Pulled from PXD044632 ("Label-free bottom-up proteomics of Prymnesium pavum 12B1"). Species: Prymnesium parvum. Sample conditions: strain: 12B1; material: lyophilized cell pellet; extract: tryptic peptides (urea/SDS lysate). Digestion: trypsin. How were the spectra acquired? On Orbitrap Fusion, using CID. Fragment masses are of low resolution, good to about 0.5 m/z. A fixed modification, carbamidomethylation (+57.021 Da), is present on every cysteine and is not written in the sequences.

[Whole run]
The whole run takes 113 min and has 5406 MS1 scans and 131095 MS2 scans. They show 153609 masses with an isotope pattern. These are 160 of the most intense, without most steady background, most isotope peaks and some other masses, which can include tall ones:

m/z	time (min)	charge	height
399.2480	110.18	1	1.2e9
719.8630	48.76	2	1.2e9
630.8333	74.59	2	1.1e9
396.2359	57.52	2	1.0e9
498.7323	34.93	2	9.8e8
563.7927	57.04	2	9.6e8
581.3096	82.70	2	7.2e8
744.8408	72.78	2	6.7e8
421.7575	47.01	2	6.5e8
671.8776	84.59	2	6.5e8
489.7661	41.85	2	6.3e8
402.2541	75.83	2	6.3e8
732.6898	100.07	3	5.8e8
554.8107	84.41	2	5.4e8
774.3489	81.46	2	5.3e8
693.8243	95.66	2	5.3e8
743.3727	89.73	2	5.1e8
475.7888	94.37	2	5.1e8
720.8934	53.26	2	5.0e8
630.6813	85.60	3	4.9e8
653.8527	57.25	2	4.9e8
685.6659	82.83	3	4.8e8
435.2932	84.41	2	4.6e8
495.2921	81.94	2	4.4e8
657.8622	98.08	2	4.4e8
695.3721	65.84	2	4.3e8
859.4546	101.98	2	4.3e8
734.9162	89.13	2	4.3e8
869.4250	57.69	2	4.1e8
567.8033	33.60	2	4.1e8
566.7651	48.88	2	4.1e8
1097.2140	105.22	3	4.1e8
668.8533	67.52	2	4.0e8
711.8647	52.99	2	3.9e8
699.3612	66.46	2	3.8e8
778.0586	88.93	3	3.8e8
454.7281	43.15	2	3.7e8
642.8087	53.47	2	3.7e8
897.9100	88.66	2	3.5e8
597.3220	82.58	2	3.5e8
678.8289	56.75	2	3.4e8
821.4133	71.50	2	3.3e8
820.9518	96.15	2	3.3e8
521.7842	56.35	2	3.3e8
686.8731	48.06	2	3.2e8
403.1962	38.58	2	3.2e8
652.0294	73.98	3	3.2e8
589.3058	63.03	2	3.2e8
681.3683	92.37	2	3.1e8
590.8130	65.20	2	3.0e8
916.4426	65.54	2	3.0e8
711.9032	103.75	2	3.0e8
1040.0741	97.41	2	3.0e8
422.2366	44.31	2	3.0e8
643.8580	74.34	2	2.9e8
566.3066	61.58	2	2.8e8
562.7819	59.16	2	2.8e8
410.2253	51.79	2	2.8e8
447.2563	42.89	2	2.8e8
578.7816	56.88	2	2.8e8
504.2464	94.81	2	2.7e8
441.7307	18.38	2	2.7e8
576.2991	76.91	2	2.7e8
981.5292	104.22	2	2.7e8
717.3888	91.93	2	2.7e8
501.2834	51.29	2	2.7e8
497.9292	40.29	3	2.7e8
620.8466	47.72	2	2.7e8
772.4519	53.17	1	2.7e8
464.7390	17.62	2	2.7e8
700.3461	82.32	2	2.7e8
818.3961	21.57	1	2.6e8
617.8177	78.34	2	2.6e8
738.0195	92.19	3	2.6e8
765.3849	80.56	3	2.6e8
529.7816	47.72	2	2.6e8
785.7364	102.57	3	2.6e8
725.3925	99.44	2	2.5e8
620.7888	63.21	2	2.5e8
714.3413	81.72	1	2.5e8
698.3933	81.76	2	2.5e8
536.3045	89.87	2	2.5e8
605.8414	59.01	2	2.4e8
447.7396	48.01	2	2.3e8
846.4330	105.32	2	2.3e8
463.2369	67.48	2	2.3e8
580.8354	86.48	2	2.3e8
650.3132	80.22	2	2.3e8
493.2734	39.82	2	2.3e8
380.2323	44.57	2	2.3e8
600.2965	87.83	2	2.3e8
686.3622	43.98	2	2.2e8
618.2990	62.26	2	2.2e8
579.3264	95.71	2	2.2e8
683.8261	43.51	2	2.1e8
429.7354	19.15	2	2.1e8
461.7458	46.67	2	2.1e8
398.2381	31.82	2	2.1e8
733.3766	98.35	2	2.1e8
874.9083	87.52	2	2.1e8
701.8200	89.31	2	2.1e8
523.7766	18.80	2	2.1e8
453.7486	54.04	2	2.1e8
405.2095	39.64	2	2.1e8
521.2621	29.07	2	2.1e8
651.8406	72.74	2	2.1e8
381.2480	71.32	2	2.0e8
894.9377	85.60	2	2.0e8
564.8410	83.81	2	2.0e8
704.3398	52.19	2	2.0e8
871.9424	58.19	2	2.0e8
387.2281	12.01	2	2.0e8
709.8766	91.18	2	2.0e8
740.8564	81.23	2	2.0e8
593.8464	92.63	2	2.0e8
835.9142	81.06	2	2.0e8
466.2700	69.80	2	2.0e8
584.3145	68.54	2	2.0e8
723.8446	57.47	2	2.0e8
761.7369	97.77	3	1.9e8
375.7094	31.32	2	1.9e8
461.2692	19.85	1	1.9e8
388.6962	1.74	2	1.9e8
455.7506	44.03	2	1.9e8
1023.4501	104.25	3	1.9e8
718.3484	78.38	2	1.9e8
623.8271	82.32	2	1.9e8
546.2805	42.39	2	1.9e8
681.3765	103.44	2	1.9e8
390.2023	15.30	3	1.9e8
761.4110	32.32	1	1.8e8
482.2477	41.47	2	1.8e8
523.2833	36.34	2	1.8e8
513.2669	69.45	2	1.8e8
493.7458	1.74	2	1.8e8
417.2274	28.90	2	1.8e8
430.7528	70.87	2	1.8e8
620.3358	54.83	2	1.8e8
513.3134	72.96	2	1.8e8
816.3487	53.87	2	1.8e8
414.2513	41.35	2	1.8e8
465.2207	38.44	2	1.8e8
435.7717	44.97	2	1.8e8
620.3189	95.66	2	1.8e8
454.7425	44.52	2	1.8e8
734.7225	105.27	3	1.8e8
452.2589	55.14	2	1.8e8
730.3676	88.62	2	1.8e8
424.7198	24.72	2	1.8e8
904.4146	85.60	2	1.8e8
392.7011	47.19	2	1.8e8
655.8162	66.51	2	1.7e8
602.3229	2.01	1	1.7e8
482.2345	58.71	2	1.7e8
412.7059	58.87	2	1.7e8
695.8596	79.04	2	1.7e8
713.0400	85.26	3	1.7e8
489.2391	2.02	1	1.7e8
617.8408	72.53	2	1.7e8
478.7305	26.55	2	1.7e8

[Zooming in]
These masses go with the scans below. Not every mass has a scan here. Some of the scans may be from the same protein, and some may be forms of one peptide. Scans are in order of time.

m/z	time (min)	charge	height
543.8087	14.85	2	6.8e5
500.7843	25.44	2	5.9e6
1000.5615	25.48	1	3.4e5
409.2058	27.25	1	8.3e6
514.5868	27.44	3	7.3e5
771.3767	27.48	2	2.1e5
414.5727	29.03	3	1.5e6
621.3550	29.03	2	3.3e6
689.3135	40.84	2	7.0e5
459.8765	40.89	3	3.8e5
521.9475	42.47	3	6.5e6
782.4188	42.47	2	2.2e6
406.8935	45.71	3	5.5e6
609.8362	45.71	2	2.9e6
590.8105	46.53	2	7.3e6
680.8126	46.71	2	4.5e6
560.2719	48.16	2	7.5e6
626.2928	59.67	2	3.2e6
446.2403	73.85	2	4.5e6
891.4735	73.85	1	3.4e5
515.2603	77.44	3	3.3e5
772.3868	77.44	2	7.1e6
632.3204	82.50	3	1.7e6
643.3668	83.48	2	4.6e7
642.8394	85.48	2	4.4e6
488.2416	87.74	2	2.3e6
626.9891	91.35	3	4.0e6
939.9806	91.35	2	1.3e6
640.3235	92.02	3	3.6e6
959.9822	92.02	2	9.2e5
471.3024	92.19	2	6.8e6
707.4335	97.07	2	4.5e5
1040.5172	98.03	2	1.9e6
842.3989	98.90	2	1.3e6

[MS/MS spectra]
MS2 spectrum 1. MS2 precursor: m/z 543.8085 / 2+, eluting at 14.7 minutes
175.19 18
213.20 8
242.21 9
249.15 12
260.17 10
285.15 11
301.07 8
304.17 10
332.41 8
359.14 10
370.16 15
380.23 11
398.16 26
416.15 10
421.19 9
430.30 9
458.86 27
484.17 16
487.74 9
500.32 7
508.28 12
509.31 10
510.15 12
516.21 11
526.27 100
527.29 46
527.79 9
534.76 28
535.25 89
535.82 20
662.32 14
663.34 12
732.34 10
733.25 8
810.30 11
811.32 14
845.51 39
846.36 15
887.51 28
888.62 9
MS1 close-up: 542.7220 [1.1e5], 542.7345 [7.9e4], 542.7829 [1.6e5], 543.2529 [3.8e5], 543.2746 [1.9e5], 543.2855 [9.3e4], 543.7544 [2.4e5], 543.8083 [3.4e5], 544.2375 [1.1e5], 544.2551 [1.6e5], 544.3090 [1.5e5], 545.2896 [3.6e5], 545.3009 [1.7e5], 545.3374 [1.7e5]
Plausible peptides:
1. AKAEQEAVLK [highly likely]
From: GYF domain-containing protein (AB1Y20_018886, A0AB34JR09)
Interpreted peaks:
242.21: y(2)-H2O
260.17: y(2)
359.14: y(3)
430.30: y(4)
500.32: a(5)
508.28: y(9)++
510.15: b(5)-H2O
534.76: precursor-H2O++
810.30: b(8)-NH3
887.51: y(8)
888.62: y(8) isotope

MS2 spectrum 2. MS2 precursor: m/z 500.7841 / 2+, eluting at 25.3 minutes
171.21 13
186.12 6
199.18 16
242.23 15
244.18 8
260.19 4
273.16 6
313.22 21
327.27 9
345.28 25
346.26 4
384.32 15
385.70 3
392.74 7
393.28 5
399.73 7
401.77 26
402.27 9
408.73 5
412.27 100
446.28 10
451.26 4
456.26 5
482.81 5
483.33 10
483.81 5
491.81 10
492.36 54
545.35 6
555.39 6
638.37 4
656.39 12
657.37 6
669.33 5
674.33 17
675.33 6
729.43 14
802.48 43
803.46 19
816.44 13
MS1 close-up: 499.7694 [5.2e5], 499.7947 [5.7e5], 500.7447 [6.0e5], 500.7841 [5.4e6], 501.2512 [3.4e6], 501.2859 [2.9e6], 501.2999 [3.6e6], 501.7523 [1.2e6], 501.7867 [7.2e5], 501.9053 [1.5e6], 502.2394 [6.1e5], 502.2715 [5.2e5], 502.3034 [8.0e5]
Plausible peptides:
1. VVQEVTTPK [almost certain]
From: RRM domain-containing protein (AB1Y20_019138, A0AB34JTH0)
Interpreted peaks:
171.21: a(2)
199.18: b(2)
244.18: y(2)
273.16: y(5)++
327.27: b(3)
345.28: y(3)
392.74: y(7)-H2O++
401.77: y(7)++
446.28: y(4)
451.26: y(8)++
456.26: b(4)
491.81: precursor-H2O++
545.35: y(5)
555.39: b(5)
638.37: b(6)-H2O
656.39: b(6)
674.33: y(6)
675.33: y(6) isotope
729.43: a(7)
802.48: y(7)
803.46: y(7) isotope

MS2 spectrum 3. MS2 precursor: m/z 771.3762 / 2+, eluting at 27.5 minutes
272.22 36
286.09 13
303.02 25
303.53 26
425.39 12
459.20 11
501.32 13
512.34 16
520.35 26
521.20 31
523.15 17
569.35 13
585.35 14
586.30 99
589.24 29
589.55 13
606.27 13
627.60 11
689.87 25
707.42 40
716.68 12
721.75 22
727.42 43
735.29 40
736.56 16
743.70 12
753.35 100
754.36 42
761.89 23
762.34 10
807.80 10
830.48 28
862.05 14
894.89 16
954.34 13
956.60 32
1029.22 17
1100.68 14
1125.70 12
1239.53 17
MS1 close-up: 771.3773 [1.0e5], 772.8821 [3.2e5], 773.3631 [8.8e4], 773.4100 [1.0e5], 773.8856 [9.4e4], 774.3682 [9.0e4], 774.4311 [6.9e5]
Plausible peptides:
1. AVAAEAQAEDPADKR [highly likely]
From: 3-phosphoshikimate 1-carboxyvinyltransferase (AB1Y20_014174, A0AB34IFH5)
Interpreted peaks:
286.09: y(2)-NH3
303.02: y(2)
569.35: y(5)-NH3
586.30: y(5)
762.34: precursor-H2O++
830.48: y(7)
956.60: b(10)
1100.68: y(10)
1239.53: b(13)

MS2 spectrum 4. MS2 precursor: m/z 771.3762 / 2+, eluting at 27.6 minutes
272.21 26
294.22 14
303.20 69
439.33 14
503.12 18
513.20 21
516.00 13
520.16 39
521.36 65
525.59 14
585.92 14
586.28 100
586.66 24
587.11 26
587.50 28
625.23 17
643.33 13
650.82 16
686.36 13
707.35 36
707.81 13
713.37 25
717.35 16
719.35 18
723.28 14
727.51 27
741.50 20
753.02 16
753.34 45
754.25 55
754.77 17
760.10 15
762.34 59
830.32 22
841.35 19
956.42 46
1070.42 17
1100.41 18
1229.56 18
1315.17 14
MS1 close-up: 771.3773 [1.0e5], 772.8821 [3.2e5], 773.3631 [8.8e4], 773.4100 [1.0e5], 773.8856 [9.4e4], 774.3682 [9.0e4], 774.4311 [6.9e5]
Same precursor as scan 3 and at about the same time. Recurring here: that scan's b(10), y(2), y(5), y(7) and y(10).
Plausible peptides:
1. AVAAEAQAEDPADKR [almost certain]
From: 3-phosphoshikimate 1-carboxyvinyltransferase (AB1Y20_014174, A0AB34IFH5)
Interpreted peaks:
303.20: y(2)
513.20: b(6)
586.28: y(5)
650.82: y(12)++
686.36: y(13)++
762.34: precursor-H2O++
830.32: y(7)
841.35: b(9)
956.42: b(10)
1100.41: y(10)
1229.56: y(11)

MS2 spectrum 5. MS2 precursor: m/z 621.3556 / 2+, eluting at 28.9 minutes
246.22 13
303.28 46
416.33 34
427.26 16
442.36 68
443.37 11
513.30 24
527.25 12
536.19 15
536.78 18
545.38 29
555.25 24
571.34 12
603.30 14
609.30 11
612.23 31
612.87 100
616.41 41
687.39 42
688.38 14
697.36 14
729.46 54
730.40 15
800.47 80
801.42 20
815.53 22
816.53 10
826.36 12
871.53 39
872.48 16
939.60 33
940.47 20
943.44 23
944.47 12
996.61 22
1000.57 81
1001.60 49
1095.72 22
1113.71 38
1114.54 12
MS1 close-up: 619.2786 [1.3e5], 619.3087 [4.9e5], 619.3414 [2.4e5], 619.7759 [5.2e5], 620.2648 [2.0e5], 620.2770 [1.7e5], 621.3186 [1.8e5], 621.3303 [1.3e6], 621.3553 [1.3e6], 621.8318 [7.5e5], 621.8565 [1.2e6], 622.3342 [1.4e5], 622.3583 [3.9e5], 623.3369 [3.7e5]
Plausible peptides:
1. KIEAASAEPVVK [almost certain]
From: 5'-nucleotidase (AB1Y20_008254, A0AB34IWM6)
Interpreted peaks:
246.22: y(2)
427.26: y(9)-H2O++
442.36: y(4) or b(4)
513.30: b(5)
571.34: y(5)
612.23: precursor-H2O++
729.46: y(7)
730.40: y(7) isotope
800.47: y(8)
801.42: y(8) isotope
871.53: y(9)
872.48: y(9) isotope
996.61: b(10)
1000.57: y(10)
1001.60: y(10) isotope
1095.72: b(11)
1113.71: y(11)
1114.54: y(11) isotope

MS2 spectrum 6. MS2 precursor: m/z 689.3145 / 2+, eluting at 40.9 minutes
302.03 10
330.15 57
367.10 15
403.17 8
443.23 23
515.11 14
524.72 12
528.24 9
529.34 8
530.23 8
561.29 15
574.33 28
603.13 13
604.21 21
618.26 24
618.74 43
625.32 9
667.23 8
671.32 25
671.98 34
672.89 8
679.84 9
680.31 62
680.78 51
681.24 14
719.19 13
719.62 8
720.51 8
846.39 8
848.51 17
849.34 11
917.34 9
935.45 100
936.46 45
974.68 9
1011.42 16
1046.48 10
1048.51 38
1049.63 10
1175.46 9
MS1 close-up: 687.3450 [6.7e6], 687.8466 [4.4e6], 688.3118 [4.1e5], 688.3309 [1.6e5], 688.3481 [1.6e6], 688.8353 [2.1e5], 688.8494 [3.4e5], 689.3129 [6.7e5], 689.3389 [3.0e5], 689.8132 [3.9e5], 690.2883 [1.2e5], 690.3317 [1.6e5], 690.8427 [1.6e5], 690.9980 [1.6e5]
Plausible peptides:
1. DDVISETGGHYGK [almost certain]
From: Annexin (AB1Y20_019486, A0AB34JUP8)
Interpreted peaks:
302.03: a(3)
330.15: b(3)
367.10: y(3)
443.23: b(4)
524.72: y(10)++
530.23: b(5)
561.29: y(5)
574.33: y(11)++
618.26: y(6)
680.31: precursor-H2O++
846.39: a(9)
848.51: y(8)
849.34: y(8) isotope
935.45: y(9)
936.46: y(9) isotope
1011.42: b(10)
1048.51: y(10)
1049.63: y(10) isotope

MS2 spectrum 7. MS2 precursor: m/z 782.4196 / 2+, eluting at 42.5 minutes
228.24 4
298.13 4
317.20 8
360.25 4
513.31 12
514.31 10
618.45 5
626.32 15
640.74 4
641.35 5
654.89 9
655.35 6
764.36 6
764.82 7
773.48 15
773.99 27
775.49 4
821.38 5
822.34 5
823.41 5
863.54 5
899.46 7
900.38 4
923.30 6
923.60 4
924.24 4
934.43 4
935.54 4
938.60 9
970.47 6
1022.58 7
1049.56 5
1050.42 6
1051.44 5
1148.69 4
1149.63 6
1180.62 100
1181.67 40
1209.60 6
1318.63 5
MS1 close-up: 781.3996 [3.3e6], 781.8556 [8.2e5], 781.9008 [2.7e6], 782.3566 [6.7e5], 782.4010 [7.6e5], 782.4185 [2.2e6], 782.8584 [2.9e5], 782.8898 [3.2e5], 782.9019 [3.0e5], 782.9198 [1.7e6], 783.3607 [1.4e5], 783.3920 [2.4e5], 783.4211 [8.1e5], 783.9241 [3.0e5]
Plausible peptides:
1. GVVKPLAASDYSTQK [highly likely]
From: 5'-nucleotidase (AB1Y20_008254, A0AB34IWM6)
Interpreted peaks:
228.24: a(3)
626.32: y(5)
654.89: y(12)++
773.48: precursor-H2O++
823.41: b(9)
899.46: y(8)
900.38: y(8) isotope
938.60: b(10)
970.47: y(9)
1180.62: y(11)
1181.67: y(11) isotope

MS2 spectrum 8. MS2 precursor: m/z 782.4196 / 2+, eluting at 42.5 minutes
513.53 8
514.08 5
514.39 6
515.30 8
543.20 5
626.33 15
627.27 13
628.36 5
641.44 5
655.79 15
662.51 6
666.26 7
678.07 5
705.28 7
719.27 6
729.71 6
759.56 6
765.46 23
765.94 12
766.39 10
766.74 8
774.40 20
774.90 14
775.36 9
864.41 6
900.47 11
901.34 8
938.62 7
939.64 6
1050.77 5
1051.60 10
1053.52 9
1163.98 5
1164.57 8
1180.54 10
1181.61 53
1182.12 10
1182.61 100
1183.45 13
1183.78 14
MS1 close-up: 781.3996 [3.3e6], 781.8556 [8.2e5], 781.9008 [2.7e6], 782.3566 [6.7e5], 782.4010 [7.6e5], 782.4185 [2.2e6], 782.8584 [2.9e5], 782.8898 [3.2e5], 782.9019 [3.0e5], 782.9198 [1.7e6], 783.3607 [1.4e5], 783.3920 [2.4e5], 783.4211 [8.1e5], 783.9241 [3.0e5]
Same precursor as scan 7 and at about the same time. The peaks in common include that scan's b(10), y(5) and y(11).
Plausible peptides:
1. GVVKPLAASDYSTQK [about even]
From: 5'-nucleotidase (AB1Y20_008254, A0AB34IWM6), if the peptide is right
Interpreted peaks:
626.33: y(5)
938.62: b(10)
1180.54: y(11)

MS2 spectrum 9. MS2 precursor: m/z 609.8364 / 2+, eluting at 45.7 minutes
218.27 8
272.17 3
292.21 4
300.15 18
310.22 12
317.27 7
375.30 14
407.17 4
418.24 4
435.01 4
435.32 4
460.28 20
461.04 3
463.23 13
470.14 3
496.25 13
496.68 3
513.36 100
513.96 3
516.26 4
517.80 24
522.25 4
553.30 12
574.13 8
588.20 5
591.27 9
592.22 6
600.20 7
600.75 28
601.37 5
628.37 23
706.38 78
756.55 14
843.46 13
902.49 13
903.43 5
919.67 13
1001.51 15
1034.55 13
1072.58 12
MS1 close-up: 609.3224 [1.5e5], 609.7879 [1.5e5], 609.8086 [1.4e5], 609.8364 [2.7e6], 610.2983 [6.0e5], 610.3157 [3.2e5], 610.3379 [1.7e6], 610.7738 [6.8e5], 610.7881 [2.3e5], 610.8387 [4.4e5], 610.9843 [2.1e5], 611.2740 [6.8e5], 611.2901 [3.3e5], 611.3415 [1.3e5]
Plausible peptides:
1. ALDYKDPVVAK [almost certain]
From: RRM domain-containing protein (AB1Y20_019138, A0AB34JTH0)
Interpreted peaks:
218.27: y(2)
272.17: a(3)
300.15: b(3)
317.27: y(3)
435.32: a(4)
460.28: y(8)++
463.23: b(4)
496.25: y(5)-NH3
513.36: y(5)
517.80: y(9)++
591.27: b(5)
600.75: precursor-H2O++
628.37: y(6)
706.38: b(6)
756.55: y(7)
902.49: b(8)
903.43: b(8) isotope
919.67: y(8)
1001.51: b(9)
1034.55: y(9)
1072.58: b(10)

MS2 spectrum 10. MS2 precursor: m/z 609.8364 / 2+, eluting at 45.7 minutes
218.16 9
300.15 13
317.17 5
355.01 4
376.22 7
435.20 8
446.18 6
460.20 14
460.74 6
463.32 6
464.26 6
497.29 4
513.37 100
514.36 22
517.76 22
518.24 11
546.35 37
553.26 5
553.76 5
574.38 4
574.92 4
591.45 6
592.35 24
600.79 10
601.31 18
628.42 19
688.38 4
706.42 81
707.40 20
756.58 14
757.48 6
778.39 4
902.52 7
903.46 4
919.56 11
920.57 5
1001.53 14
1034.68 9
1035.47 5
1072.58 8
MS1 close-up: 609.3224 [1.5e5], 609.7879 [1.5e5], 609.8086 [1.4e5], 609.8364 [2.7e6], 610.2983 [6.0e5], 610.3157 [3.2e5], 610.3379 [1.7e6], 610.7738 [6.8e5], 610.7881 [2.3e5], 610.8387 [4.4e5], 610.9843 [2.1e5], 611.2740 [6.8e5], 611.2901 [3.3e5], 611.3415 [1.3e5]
Same precursor as scan 9 and at about the same time. Recurring here: that scan's y(3), y(5), y(6), y(7), y(8), y(8)++, y(9) and y(9)++.
Plausible peptides:
1. ALDYKDPVVAK [almost certain]
From: RRM domain-containing protein (AB1Y20_019138, A0AB34JTH0)
Interpreted peaks:
218.16: y(2)
300.15: b(3)
317.17: y(3)
435.20: a(4)
460.20: y(8)++
463.32: b(4)
513.37: y(5)
514.36: y(5) isotope
517.76: y(9)++
591.45: b(5)
600.79: precursor-H2O++
628.42: y(6)
688.38: b(6)-H2O
706.42: b(6)
707.40: b(6) isotope
756.58: y(7)
757.48: y(7) isotope
919.56: y(8)
920.57: y(8) isotope
1001.53: b(9)
1034.68: y(9)
1072.58: b(10)

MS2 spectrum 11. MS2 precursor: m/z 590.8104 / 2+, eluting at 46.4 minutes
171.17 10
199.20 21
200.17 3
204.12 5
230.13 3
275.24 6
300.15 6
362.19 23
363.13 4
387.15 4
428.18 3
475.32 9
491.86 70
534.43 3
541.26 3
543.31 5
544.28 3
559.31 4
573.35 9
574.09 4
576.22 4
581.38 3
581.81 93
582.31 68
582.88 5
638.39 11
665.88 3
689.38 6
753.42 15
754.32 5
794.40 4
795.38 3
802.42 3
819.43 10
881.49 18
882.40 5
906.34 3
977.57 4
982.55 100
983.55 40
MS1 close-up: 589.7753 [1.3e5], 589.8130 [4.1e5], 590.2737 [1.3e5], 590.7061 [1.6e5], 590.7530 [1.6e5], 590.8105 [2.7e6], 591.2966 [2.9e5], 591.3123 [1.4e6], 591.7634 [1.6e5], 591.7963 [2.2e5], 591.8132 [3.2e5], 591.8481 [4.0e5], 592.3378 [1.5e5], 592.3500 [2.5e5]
Plausible peptides:
1. VVTQDYISAGK [almost certain]
From: 5'-nucleotidase (AB1Y20_008254, A0AB34IWM6)
Interpreted peaks:
171.17: a(2)
199.20: b(2)
204.12: y(2)
275.24: y(3)
300.15: b(3)
362.19: y(4)
363.13: y(4) isotope
428.18: b(4)
475.32: y(5)
491.86: y(9)++
541.26: y(10)++
543.31: b(5)
581.81: precursor-H2O++
638.39: y(6)
689.38: b(6)-NH3
753.42: y(7)
754.32: y(7) isotope
802.42: b(7)-NH3
819.43: b(7)
881.49: y(8)
882.40: y(8) isotope
906.34: b(8)
977.57: b(9)
982.55: y(9)
983.55: y(9) isotope

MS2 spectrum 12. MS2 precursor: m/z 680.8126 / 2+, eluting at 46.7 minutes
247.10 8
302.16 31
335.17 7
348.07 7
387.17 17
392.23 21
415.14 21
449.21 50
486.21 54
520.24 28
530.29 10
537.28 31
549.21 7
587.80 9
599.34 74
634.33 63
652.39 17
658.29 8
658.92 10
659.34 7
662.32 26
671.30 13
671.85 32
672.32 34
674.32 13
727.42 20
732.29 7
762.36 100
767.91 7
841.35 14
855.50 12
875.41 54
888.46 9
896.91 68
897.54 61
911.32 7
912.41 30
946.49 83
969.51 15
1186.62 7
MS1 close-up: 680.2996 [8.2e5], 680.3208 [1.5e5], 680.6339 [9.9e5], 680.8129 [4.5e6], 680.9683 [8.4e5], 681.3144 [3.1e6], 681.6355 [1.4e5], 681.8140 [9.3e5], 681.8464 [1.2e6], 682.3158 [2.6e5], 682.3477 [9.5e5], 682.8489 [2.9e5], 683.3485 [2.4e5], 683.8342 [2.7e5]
Plausible peptides:
1. DADIAIQNAGGCR [almost certain]
From: 5'-nucleotidase (AB1Y20_008254, A0AB34IWM6)
Interpreted peaks:
302.16: b(3)
335.17: y(2)
387.17: a(4)
392.23: y(3)
415.14: b(4)
449.21: y(4)
486.21: b(5)
520.24: y(5)
530.29: y(10)++
587.80: y(11)++
599.34: b(6)
634.33: y(6)
671.85: precursor-H2O++
727.42: b(7)
762.36: y(7)
841.35: b(8)
875.41: y(8)
912.41: b(9)
946.49: y(9)
969.51: b(10)
1186.62: b(12)

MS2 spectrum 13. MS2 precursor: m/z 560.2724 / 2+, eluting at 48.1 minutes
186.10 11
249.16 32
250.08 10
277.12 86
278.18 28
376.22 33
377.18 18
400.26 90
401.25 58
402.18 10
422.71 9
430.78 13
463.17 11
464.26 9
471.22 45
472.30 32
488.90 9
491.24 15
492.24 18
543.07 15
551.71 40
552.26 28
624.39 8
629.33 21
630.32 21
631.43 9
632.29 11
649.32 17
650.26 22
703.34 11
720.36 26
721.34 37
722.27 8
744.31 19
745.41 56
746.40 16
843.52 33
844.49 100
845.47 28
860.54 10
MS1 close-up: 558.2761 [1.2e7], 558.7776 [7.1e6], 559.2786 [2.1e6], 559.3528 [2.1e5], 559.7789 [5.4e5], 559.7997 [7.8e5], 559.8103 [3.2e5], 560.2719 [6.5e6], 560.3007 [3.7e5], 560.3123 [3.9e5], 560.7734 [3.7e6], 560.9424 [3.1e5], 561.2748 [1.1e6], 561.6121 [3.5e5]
Plausible peptides:
1. FEVDASAPAGR [almost certain]
From: 5'-nucleotidase (AB1Y20_008254, A0AB34IWM6)
Interpreted peaks:
249.16: a(2)
277.12: b(2)
376.22: b(3)
400.26: y(4)
463.17: a(4)
471.22: y(5)
491.24: b(4)
551.71: precursor-H2O++
629.33: y(7)
649.32: b(6)
720.36: b(7)
744.31: y(8)
843.52: y(9)

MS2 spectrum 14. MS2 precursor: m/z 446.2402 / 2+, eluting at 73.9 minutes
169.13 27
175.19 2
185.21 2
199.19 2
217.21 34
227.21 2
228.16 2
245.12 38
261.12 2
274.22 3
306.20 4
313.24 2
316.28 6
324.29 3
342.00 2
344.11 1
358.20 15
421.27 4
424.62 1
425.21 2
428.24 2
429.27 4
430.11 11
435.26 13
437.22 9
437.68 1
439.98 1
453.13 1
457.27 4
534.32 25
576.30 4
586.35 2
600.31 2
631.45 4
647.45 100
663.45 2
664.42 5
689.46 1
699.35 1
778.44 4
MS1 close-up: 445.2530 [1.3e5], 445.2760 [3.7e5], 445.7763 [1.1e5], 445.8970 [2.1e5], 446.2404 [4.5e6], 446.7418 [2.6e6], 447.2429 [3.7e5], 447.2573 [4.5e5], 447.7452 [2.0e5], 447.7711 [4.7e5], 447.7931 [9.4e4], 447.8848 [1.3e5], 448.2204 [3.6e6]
Plausible peptides:
1. LMLVEMR [almost certain]
From: RRM domain-containing protein (AB1Y20_019138, A0AB34JTH0)
Interpreted peaks:
175.19: y(1)
217.21: a(2)
228.16: b(2)-NH3
245.12: b(2)
306.20: y(2)
324.29: y(5)++
358.20: b(3)
429.27: a(4)
435.26: y(3)
437.22: precursor-H2O++
457.27: b(4)
534.32: y(4)
586.35: b(5)
647.45: y(5)
778.44: y(6)

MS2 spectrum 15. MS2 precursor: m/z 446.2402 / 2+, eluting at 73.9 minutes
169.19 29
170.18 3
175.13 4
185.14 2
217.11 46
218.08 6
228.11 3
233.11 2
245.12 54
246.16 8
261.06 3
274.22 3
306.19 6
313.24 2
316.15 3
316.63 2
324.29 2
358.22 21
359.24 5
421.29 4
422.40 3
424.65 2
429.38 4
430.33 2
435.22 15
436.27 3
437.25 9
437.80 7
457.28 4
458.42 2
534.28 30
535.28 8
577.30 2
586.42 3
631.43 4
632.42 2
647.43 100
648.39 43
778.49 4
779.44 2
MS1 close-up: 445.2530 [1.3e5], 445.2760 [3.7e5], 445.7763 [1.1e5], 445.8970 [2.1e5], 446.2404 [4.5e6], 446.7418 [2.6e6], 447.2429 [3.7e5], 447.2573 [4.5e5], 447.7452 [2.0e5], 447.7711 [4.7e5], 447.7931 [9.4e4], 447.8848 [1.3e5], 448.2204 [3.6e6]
The same precursor as scan 14 and at about the same time. The peaks in common include that scan's b(5), y(1), y(2), y(3), y(4), y(5), y(5)++ and y(6).
Plausible peptides:
1. LMLVEMR [almost certain]
From: RRM domain-containing protein (AB1Y20_019138, A0AB34JTH0)
Interpreted peaks:
175.13: y(1)
217.11: a(2)
228.11: b(2)-NH3
245.12: b(2)
306.19: y(2)
324.29: y(5)++
358.22: b(3)
359.24: b(3) isotope
429.38: a(4)
435.22: y(3)
436.27: y(3) isotope
437.25: precursor-H2O++
457.28: b(4)
458.42: b(4) isotope
534.28: y(4)
535.28: y(4) isotope
586.42: b(5)
647.43: y(5)
648.39: y(5) isotope
778.49: y(6)
779.44: y(6) isotope

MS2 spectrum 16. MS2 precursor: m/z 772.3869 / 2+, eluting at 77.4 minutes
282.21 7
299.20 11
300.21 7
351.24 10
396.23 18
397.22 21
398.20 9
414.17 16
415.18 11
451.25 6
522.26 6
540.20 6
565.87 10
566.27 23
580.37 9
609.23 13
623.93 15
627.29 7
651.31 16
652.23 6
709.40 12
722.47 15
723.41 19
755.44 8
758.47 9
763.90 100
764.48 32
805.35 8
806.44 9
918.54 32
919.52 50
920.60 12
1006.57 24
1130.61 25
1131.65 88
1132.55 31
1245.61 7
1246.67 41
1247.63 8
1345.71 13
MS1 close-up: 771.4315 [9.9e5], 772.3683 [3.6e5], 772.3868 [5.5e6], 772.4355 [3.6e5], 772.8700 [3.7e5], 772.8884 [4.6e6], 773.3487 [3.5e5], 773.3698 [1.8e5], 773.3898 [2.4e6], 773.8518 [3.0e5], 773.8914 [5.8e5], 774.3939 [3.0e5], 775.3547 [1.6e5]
Plausible peptides:
1. QAVDPDPVAAEYIR [almost certain]
From: 5'-nucleotidase (AB1Y20_008254, A0AB34IWM6)
Interpreted peaks:
282.21: b(3)-NH3
299.20: b(3)
396.23: b(4)-H2O
397.22: b(4)-NH3
414.17: b(4)
451.25: y(3)
566.27: y(10)++
580.37: y(4)
609.23: b(6)-NH3
651.31: y(5)
652.23: y(5) isotope
722.47: y(6)
723.41: b(7)
805.35: b(8)-NH3
918.54: y(8)
1130.61: y(10)
1245.61: y(11)

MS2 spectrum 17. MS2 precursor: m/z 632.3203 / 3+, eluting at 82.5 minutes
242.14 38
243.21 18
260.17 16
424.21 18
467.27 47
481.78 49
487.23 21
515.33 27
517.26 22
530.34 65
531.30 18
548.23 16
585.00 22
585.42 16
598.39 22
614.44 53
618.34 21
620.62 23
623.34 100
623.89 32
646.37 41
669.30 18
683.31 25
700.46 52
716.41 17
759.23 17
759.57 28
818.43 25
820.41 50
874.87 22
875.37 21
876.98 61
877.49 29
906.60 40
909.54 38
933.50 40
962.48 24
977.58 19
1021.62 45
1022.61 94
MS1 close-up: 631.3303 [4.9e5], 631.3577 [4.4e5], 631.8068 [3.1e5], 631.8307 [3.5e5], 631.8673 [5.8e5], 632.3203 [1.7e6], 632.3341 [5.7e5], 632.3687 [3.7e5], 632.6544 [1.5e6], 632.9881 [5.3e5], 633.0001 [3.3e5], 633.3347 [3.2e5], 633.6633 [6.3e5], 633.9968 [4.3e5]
Plausible peptides:
1. AAIDKYDGVDM(+15.99)GLGNVLK [almost certain]
From: RRM domain-containing protein (AB1Y20_019138, A0AB34JTH0)
Interpreted peaks:
242.14: y(2)-H2O
260.17: y(2)
424.21: y(8)++
467.27: b(9)++
481.78: y(9)++
530.34: y(5)
585.00: y(16)+++
598.39: b(11)++
683.31: b(13)++
700.46: y(7)
818.43: b(16)++
820.41: y(15)++
874.87: b(17)++
876.98: y(16)++
933.50: b(9)
962.48: y(9)

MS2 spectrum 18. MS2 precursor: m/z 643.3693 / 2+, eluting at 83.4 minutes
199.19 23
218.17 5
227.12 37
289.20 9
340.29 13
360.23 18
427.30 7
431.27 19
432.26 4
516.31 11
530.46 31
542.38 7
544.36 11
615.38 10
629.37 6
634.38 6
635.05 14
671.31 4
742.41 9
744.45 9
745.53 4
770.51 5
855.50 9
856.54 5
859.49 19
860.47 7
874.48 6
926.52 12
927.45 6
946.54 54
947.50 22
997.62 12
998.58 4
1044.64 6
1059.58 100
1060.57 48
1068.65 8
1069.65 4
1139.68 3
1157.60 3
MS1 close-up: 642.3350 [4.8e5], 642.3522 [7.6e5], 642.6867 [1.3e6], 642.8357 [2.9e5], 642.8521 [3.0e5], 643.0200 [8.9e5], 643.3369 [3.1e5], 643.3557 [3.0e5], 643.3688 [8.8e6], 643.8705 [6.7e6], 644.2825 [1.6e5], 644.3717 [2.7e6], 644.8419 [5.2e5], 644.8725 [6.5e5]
Plausible peptides: unknown

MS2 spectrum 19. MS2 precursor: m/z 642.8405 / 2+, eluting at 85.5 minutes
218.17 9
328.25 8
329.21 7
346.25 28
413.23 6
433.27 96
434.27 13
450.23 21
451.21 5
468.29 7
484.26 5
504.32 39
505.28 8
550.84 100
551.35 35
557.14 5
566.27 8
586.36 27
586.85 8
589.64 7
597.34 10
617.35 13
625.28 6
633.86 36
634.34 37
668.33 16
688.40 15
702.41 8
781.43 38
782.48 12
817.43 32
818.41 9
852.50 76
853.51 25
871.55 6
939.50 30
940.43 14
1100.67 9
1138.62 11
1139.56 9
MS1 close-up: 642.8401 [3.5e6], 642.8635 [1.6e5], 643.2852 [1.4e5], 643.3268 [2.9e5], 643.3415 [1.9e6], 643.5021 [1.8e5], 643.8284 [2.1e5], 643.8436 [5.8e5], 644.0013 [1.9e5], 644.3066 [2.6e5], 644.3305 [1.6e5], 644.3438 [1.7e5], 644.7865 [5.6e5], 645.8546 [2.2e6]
Plausible peptides:
1. (+42.01)-AAPSVEALASQAK [almost certain]
From: Annexin (AB1Y20_019486, A0AB34JUP8)
Interpreted peaks:
218.17: y(2)
328.25: y(3)-H2O
346.25: y(3)
433.27: y(4)
434.27: y(4) isotope
450.23: b(5)-H2O
468.29: b(5)
504.32: y(5)
505.28: y(5) isotope
550.84: y(11)++
586.36: y(12)++
597.34: b(6)
617.35: y(6)
633.86: precursor-H2O++
668.33: b(7)
688.40: y(7)
781.43: b(8)
782.48: b(8) isotope
817.43: y(8)
818.41: y(8) isotope
852.50: b(9)
853.51: b(9) isotope
939.50: b(10)
940.43: b(10) isotope
1100.67: y(11)
1138.62: b(12)
1139.56: b(12) isotope

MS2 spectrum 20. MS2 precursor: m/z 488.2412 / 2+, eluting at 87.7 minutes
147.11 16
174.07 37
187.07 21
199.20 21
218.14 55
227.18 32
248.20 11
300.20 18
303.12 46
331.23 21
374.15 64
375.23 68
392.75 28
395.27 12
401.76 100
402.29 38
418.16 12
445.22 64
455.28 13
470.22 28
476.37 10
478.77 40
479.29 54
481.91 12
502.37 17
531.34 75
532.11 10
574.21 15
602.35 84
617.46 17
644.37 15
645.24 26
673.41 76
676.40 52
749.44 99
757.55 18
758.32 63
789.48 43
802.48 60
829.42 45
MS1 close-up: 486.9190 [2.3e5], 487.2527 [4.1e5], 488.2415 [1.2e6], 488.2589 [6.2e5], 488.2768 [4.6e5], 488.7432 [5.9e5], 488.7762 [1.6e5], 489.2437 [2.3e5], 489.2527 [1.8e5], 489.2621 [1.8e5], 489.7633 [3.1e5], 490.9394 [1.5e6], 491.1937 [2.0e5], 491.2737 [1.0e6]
Plausible peptides:
1. (+42.01)-MEAAEALAK [almost certain]
From: Uncharacterized protein (AB1Y20_004048, A0AB34J6B8)
Interpreted peaks:
147.11: y(1)
174.07: b(1)
218.14: y(2)
303.12: b(2)
331.23: y(3)
374.15: b(3)
392.75: y(8)-H2O++
401.76: y(8)++
402.29: y(4)
445.22: b(4)
479.29: precursor-H2O++
531.34: y(5)
574.21: b(5)
602.35: y(6)
645.24: b(6)
673.41: y(7)
758.32: b(7)
802.48: y(8)
829.42: b(8)

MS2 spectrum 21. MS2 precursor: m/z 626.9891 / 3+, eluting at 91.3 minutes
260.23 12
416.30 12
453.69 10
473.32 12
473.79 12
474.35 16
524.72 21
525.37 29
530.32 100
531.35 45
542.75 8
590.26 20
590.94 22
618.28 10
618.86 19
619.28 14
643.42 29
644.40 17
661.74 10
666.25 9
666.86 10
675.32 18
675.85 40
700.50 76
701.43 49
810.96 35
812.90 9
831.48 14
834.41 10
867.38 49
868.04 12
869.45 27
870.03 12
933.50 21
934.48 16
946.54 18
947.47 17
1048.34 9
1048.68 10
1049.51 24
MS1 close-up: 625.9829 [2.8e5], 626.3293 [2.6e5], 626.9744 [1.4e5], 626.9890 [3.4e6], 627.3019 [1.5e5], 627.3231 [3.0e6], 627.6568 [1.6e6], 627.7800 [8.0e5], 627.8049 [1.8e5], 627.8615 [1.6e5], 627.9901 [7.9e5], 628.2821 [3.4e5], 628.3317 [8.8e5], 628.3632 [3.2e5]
Against scan 17, the neutral mass is about 15.99 Da lighter. Shared peaks include that scan's b(9), y(2), y(5) and y(7). Shifted by that mass, divided by the ion's charge: scan 17's b(11)++ to 590.26, b(13)++ to 675.32, y(8)++ to 416.30, y(9) to 946.54, y(9)++ to 473.79.
Plausible peptides:
1. AAIDKYDGVDMGLGNVLK [almost certain]
From: RRM domain-containing protein (AB1Y20_019138, A0AB34JTH0)
Interpreted peaks:
260.23: y(2)
416.30: y(8)++
473.32: y(4)
473.79: y(9)++
524.72: b(10)++
530.32: y(5)
531.35: y(5) isotope
590.26: b(11)++
618.86: b(12)++
643.42: y(6)
675.32: b(13)++
700.50: y(7)
812.90: y(15)++
831.48: y(8)
834.41: b(8)
867.38: b(17)++
933.50: b(9)
946.54: y(9)

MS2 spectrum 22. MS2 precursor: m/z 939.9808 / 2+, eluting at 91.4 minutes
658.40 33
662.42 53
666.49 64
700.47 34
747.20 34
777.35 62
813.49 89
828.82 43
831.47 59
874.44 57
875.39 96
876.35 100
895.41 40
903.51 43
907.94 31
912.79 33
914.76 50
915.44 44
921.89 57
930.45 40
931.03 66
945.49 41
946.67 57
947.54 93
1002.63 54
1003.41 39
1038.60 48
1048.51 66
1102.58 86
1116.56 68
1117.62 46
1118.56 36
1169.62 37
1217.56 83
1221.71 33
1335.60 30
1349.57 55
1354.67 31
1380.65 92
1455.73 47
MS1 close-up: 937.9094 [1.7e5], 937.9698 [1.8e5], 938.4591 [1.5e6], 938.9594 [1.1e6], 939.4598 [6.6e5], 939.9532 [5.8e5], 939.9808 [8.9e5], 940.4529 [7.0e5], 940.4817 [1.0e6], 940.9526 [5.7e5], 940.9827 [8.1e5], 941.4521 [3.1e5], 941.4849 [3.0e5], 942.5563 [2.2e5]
The same neutral mass as scan 21, in a different charge state and at about the same time. Shared peaks include scan 21's y(7), y(8) and y(9).
Plausible peptides:
1. AAIDKYDGVDMGLGNVLK [highly likely]
From: RRM domain-containing protein (AB1Y20_019138, A0AB34JTH0)
Interpreted peaks:
662.42: b(6)
700.47: y(7)
777.35: b(7)
813.49: y(8)-H2O
831.47: y(8)
915.44: b(9)-H2O
931.03: precursor-H2O++
946.67: y(9)
1048.51: b(10)
1102.58: y(11)
1217.56: y(12)
1349.57: b(13)
1380.65: y(13)

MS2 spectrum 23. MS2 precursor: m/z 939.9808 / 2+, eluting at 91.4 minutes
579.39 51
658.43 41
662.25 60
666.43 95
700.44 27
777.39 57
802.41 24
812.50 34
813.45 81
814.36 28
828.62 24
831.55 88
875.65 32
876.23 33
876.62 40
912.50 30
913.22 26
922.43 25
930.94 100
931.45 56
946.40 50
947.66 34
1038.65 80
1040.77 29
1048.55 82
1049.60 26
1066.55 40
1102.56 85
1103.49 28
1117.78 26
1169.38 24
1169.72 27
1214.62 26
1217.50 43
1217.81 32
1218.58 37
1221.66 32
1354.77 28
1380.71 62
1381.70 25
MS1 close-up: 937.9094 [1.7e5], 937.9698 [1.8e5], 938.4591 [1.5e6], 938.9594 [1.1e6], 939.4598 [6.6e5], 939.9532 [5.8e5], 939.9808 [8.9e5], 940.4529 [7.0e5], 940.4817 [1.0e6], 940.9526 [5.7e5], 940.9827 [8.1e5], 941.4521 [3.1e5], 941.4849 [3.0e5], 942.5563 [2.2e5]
The same precursor as scan 22 and at about the same time. The peaks in common include scan 22's b(7), b(10), y(7), y(8), y(9), y(11), y(12) and y(13).
Plausible peptides:
1. AAIDKYDGVDMGLGNVLK [highly likely]
From: RRM domain-containing protein (AB1Y20_019138, A0AB34JTH0)
Interpreted peaks:
662.25: b(6)
700.44: y(7)
777.39: b(7)
812.50: y(15)++
813.45: y(8)-H2O
814.36: y(8)-H2O isotope
831.55: y(8)
930.94: precursor-H2O++
946.40: y(9)
1048.55: b(10)
1049.60: b(10) isotope
1102.56: y(11)
1103.49: y(11) isotope
1217.50: y(12)
1380.71: y(13)
1381.70: y(13) isotope

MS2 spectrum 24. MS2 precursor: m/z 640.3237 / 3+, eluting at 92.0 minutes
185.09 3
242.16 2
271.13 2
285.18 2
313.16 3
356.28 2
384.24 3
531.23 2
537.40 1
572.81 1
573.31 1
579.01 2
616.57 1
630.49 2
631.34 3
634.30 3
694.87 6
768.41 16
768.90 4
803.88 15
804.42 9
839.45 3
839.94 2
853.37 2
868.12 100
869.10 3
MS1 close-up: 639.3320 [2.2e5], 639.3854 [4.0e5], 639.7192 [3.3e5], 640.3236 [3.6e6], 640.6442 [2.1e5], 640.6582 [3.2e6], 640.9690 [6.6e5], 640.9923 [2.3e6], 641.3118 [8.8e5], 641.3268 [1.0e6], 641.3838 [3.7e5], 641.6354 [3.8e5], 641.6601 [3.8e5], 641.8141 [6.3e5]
Plausible peptides:
1. AIGAAFEDAYNHSLAGAIK [highly likely]
From: Annexin (AB1Y20_019486, A0AB34JUP8)
Interpreted peaks:
185.09: b(2)
313.16: b(4)
356.28: a(5)
384.24: b(5)
634.30: precursor-H2O+++
694.87: y(13)++
768.41: y(14)++
803.88: y(15)++
839.45: y(16)++
868.12: y(17)++

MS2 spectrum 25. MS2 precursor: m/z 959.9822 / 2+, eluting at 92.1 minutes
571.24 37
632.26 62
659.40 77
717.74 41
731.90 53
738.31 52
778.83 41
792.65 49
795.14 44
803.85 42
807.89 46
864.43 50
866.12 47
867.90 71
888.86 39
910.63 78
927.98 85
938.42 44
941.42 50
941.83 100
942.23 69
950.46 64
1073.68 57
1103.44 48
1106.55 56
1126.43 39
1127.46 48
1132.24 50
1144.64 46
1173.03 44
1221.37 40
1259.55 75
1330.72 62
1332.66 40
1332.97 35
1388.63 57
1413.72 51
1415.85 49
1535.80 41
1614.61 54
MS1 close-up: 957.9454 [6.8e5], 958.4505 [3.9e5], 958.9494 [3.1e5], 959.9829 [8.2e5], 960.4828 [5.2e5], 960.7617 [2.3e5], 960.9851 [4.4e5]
Plausible peptides:
1. AIGAAFEDAYNHSLAGAIK [almost certain]
From: Annexin (AB1Y20_019486, A0AB34JUP8)
Interpreted peaks:
659.40: y(7)
803.85: y(15)++
867.90: y(17)++
910.63: y(9)
1073.68: y(10)
1144.64: y(11)
1259.55: y(12)
1388.63: y(13)
1535.80: y(14)

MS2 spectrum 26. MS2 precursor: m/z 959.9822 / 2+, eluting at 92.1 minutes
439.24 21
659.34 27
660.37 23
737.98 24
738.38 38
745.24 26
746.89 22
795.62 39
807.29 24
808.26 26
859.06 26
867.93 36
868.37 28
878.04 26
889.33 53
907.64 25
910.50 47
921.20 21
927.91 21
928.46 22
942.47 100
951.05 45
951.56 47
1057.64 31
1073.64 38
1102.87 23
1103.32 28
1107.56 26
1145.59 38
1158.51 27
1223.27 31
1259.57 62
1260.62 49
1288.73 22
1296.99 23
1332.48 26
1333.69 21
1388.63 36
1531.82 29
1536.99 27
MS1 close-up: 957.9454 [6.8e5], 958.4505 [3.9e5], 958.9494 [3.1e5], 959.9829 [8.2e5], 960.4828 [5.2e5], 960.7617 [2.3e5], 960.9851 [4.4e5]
Same precursor as scan 25 and at about the same time. The peaks in common include that scan's y(7), y(9), y(10), y(12), y(13) and y(17)++.
Plausible peptides:
1. AIGAAFEDAYNHSLAGAIK [highly likely]
From: Annexin (AB1Y20_019486, A0AB34JUP8)
Interpreted peaks:
659.34: y(7)
859.06: y(17)-H2O++
867.93: y(17)++
910.50: y(9)
951.05: precursor-H2O++
1073.64: y(10)
1259.57: y(12)
1388.63: y(13)
1531.82: b(15)

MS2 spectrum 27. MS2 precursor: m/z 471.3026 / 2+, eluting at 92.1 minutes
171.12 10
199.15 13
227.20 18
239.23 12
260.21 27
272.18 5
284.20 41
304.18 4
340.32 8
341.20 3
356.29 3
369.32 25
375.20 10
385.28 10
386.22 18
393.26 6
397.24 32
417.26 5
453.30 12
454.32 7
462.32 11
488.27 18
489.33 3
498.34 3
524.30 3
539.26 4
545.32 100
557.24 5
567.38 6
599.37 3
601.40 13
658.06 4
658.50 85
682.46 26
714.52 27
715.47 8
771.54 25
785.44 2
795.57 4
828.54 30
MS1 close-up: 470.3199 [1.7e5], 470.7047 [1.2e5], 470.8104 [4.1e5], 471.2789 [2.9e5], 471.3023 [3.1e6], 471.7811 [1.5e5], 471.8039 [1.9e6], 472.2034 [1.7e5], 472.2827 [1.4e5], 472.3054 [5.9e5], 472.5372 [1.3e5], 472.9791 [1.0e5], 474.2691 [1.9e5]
Plausible peptides:
1. IGIIGLDIK [almost certain]
From: 5'-nucleotidase (AB1Y20_008254, A0AB34IWM6)
Interpreted peaks:
171.12: b(2)
260.21: y(2)
284.20: b(3)
369.32: a(4)
375.20: y(3)
386.22: y(7)++
397.24: b(4)
454.32: b(5)
462.32: precursor-H2O++
488.27: y(4)
489.33: y(4) isotope
545.32: y(5)
567.38: b(6)
658.50: y(6)
682.46: b(7)
771.54: y(7)
795.57: b(8)
828.54: y(8)

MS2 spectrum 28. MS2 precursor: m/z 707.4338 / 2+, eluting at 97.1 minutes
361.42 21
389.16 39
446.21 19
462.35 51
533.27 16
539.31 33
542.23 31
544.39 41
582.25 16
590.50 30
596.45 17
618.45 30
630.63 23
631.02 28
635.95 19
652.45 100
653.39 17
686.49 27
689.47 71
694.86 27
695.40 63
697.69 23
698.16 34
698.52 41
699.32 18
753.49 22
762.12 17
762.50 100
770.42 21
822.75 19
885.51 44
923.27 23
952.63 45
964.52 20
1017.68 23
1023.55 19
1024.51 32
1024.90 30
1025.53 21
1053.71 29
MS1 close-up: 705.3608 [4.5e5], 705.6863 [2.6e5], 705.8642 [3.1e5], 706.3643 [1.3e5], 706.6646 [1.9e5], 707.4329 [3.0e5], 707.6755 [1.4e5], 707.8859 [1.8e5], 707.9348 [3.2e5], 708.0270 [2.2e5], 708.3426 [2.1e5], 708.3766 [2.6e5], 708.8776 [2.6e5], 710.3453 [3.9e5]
Plausible peptides:
1. AIVLAALGSGVTTLK [highly likely]
From: 3-phosphoshikimate 1-carboxyvinyltransferase (AB1Y20_014174, A0AB34IFH5)
Interpreted peaks:
361.42: y(3)
462.35: y(4)
539.31: b(6)
544.39: y(5)-NH3
618.45: y(6)
652.45: b(7)
653.39: b(7) isotope
698.52: precursor-H2O++
762.50: y(8)
952.63: b(11)
1017.68: y(11)
1053.71: b(12)

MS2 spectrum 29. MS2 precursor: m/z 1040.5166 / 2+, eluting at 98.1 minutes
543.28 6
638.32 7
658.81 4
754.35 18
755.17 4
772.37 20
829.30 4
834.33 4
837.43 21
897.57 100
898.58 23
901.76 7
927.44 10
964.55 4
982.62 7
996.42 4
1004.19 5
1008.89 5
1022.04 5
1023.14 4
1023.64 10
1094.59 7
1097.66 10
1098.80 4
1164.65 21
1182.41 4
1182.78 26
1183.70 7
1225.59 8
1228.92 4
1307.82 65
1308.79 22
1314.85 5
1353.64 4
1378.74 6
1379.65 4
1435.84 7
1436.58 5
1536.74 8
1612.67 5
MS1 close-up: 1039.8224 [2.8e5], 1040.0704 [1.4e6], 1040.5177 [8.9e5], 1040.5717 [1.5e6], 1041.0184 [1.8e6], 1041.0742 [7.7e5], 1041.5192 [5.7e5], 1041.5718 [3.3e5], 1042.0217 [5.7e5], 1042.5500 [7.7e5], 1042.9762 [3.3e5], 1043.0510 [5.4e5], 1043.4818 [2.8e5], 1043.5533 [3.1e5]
Plausible peptides:
1. LIAGLDGSQMASVAQAYEQK [highly likely]
From: Annexin (AB1Y20_019486, A0AB34JUP8)
Interpreted peaks:
638.32: y(5)
837.43: y(7) or b(9)-H2O
927.44: y(18)++
1023.64: y(9)
1094.59: y(10)
1225.59: y(11)
1314.85: b(14)
1353.64: y(12)
1612.67: y(15)

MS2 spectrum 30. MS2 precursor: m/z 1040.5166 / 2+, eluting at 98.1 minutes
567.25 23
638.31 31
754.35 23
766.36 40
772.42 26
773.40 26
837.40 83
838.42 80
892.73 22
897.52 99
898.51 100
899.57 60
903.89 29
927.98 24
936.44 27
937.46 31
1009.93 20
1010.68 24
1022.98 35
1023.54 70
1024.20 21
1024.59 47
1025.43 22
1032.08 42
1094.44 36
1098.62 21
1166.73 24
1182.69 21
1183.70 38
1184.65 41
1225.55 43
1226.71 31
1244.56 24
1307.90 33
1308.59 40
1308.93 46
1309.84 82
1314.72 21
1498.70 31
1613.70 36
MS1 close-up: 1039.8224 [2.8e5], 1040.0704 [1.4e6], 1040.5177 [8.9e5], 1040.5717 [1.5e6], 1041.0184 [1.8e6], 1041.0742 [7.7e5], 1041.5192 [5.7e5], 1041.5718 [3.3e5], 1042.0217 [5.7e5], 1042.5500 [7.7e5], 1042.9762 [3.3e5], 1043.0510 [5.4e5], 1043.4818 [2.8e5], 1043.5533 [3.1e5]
Same precursor as scan 29 and at about the same time. Shared peaks include scan 29's b(14), y(5), y(9), y(10) and y(11).
Plausible peptides:
1. LIAGLDGSQMASVAQAYEQK [highly likely]
From: Annexin (AB1Y20_019486, A0AB34JUP8)
Interpreted peaks:
567.25: y(4)
638.31: y(5)
766.36: y(6)
837.40: y(7)
936.44: y(8)
1023.54: y(9)
1094.44: y(10)
1225.55: y(11)
1226.71: y(11) isotope
1314.72: b(14)

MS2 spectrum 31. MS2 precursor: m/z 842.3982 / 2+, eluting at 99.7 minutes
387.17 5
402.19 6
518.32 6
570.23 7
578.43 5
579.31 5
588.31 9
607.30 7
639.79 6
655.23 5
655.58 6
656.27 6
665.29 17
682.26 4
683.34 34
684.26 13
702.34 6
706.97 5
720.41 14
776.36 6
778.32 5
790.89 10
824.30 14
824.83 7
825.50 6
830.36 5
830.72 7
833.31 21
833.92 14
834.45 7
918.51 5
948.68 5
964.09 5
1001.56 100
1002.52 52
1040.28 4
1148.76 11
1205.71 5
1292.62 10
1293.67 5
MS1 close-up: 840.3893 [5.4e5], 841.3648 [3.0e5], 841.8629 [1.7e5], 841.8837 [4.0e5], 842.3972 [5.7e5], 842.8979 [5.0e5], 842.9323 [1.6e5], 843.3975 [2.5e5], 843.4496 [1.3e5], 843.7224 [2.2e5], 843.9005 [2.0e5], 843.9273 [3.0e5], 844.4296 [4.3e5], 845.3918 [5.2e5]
Plausible peptides:
1. IMFSGFPANMGEAGVR [almost certain]
From: RRM domain-containing protein (AB1Y20_019138, A0AB34JTH0)
Interpreted peaks:
402.19: y(4)
518.32: b(5)-H2O
570.23: y(6)-H2O
588.31: y(6)
655.23: a(6)
665.29: b(6)-H2O
683.34: b(6)
684.26: b(6) isotope
702.34: y(7)-NH3
720.41: y(14)++
1001.56: y(10)
1002.52: y(10) isotope
1148.76: y(11)
1205.71: y(12)
1292.62: y(13)
1293.67: y(13) isotope

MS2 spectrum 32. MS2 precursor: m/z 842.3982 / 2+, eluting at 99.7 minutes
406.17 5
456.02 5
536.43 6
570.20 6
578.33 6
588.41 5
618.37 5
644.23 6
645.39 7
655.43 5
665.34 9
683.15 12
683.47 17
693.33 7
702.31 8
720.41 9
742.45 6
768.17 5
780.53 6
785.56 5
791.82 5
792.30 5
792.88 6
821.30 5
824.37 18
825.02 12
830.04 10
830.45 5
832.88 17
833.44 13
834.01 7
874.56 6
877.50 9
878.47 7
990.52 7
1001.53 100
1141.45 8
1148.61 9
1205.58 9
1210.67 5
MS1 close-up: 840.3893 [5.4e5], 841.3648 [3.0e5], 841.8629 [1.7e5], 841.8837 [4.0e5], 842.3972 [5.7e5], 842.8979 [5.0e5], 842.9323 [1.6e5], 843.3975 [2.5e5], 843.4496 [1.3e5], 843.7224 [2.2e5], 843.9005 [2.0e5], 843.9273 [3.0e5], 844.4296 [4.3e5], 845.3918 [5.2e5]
Same precursor as scan 31 and at about the same time. Shared peaks include that scan's b(6), y(6), y(10), y(11), y(12) and y(14)++.
Plausible peptides:
1. IMFSGFPANMGEAGVR [almost certain]
From: RRM domain-containing protein (AB1Y20_019138, A0AB34JTH0)
Interpreted peaks:
536.43: b(5)
588.41: y(6)
655.43: a(6)
665.34: b(6)-H2O
683.47: b(6)
702.31: y(7)-NH3
720.41: y(14)++
780.53: b(7)
1001.53: y(10)
1148.61: y(11)
1205.58: y(12)

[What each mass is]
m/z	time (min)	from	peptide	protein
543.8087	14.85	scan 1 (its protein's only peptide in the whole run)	AKAEQEAVLK	GYF domain-containing protein (A0AB34JR09) (rests on one peptide)
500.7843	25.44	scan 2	VVQEVTTPK	RRM domain-containing protein (A0AB34JTH0)
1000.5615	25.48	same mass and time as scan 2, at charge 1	VVQEVTTPK	RRM domain-containing protein (A0AB34JTH0)
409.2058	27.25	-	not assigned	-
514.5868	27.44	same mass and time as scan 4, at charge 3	AVAAEAQAEDPADKR	3-phosphoshikimate 1-carboxyvinyltransferase (A0AB34IFH5)
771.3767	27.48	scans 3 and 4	AVAAEAQAEDPADKR	3-phosphoshikimate 1-carboxyvinyltransferase (A0AB34IFH5)
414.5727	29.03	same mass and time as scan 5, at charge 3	KIEAASAEPVVK	5'-nucleotidase (A0AB34IWM6)
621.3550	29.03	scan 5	KIEAASAEPVVK	5'-nucleotidase (A0AB34IWM6)
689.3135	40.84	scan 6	DDVISETGGHYGK	Annexin (A0AB34JUP8)
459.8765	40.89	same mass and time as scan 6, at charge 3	DDVISETGGHYGK	Annexin (A0AB34JUP8)
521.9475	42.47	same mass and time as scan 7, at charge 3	GVVKPLAASDYSTQK	5'-nucleotidase (A0AB34IWM6)
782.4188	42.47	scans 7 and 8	GVVKPLAASDYSTQK	5'-nucleotidase (A0AB34IWM6)
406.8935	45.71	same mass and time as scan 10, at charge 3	ALDYKDPVVAK	RRM domain-containing protein (A0AB34JTH0)
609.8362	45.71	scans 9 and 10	ALDYKDPVVAK	RRM domain-containing protein (A0AB34JTH0)
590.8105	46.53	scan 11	VVTQDYISAGK	5'-nucleotidase (A0AB34IWM6)
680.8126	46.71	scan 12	DADIAIQNAGGCR	5'-nucleotidase (A0AB34IWM6)
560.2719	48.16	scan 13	FEVDASAPAGR	5'-nucleotidase (A0AB34IWM6)
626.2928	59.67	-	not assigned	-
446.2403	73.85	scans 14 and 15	LMLVEMR	RRM domain-containing protein (A0AB34JTH0)
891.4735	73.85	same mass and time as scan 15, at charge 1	LMLVEMR	RRM domain-containing protein (A0AB34JTH0)
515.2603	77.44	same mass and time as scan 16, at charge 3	QAVDPDPVAAEYIR	5'-nucleotidase (A0AB34IWM6)
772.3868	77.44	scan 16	QAVDPDPVAAEYIR	5'-nucleotidase (A0AB34IWM6)
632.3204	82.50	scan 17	AAIDKYDGVDM(+15.99)GLGNVLK	RRM domain-containing protein (A0AB34JTH0)
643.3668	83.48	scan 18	not assigned	-
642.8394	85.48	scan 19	(+42.01)-AAPSVEALASQAK	Annexin (A0AB34JUP8)
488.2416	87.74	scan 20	(+42.01)-MEAAEALAK	Uncharacterized protein (A0AB34J6B8)
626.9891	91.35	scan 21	AAIDKYDGVDMGLGNVLK	RRM domain-containing protein (A0AB34JTH0)
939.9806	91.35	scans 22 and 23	AAIDKYDGVDMGLGNVLK	RRM domain-containing protein (A0AB34JTH0)
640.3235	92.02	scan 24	AIGAAFEDAYNHSLAGAIK	Annexin (A0AB34JUP8)
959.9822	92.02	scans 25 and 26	AIGAAFEDAYNHSLAGAIK	Annexin (A0AB34JUP8)
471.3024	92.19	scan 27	IGIIGLDIK	5'-nucleotidase (A0AB34IWM6)
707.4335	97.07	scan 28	AIVLAALGSGVTTLK	3-phosphoshikimate 1-carboxyvinyltransferase (A0AB34IFH5)
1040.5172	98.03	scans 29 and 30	LIAGLDGSQMASVAQAYEQK	Annexin (A0AB34JUP8)
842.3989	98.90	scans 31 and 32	IMFSGFPANMGEAGVR	RRM domain-containing protein (A0AB34JTH0)

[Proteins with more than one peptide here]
- Scans 2, 9, 10, 14, 15, 17, 21, 22, 23, 31 and 32: 5 peptides of RRM domain-containing protein (AB1Y20_019138, A0AB34JTH0). These scans cover residues 50-60, 95-101, 190-214 and 251-268 of its 272 residues.
- Scans 3, 4 and 28: 2 peptides of 3-phosphoshikimate 1-carboxyvinyltransferase (AB1Y20_014174, A0AB34IFH5). These scans cover residues 39-53 and 292-306 of its 469 residues.
- Scans 5, 7, 11, 12, 13, 16 and 27: 7 peptides of 5'-nucleotidase (AB1Y20_008254, A0AB34IWM6). These scans cover residues 103-114, 212-220, 370-383, 445-457, 519-529, 557-567 and 599-613 of its 631 residues. Scan 8 may belong here too.
- Scans 6, 19, 24, 25, 26, 29 and 30: 4 peptides of Annexin (AB1Y20_019486, A0AB34JUP8). These scans cover residues 2-14, 107-119, 315-334 and 602-620 of its 820 residues.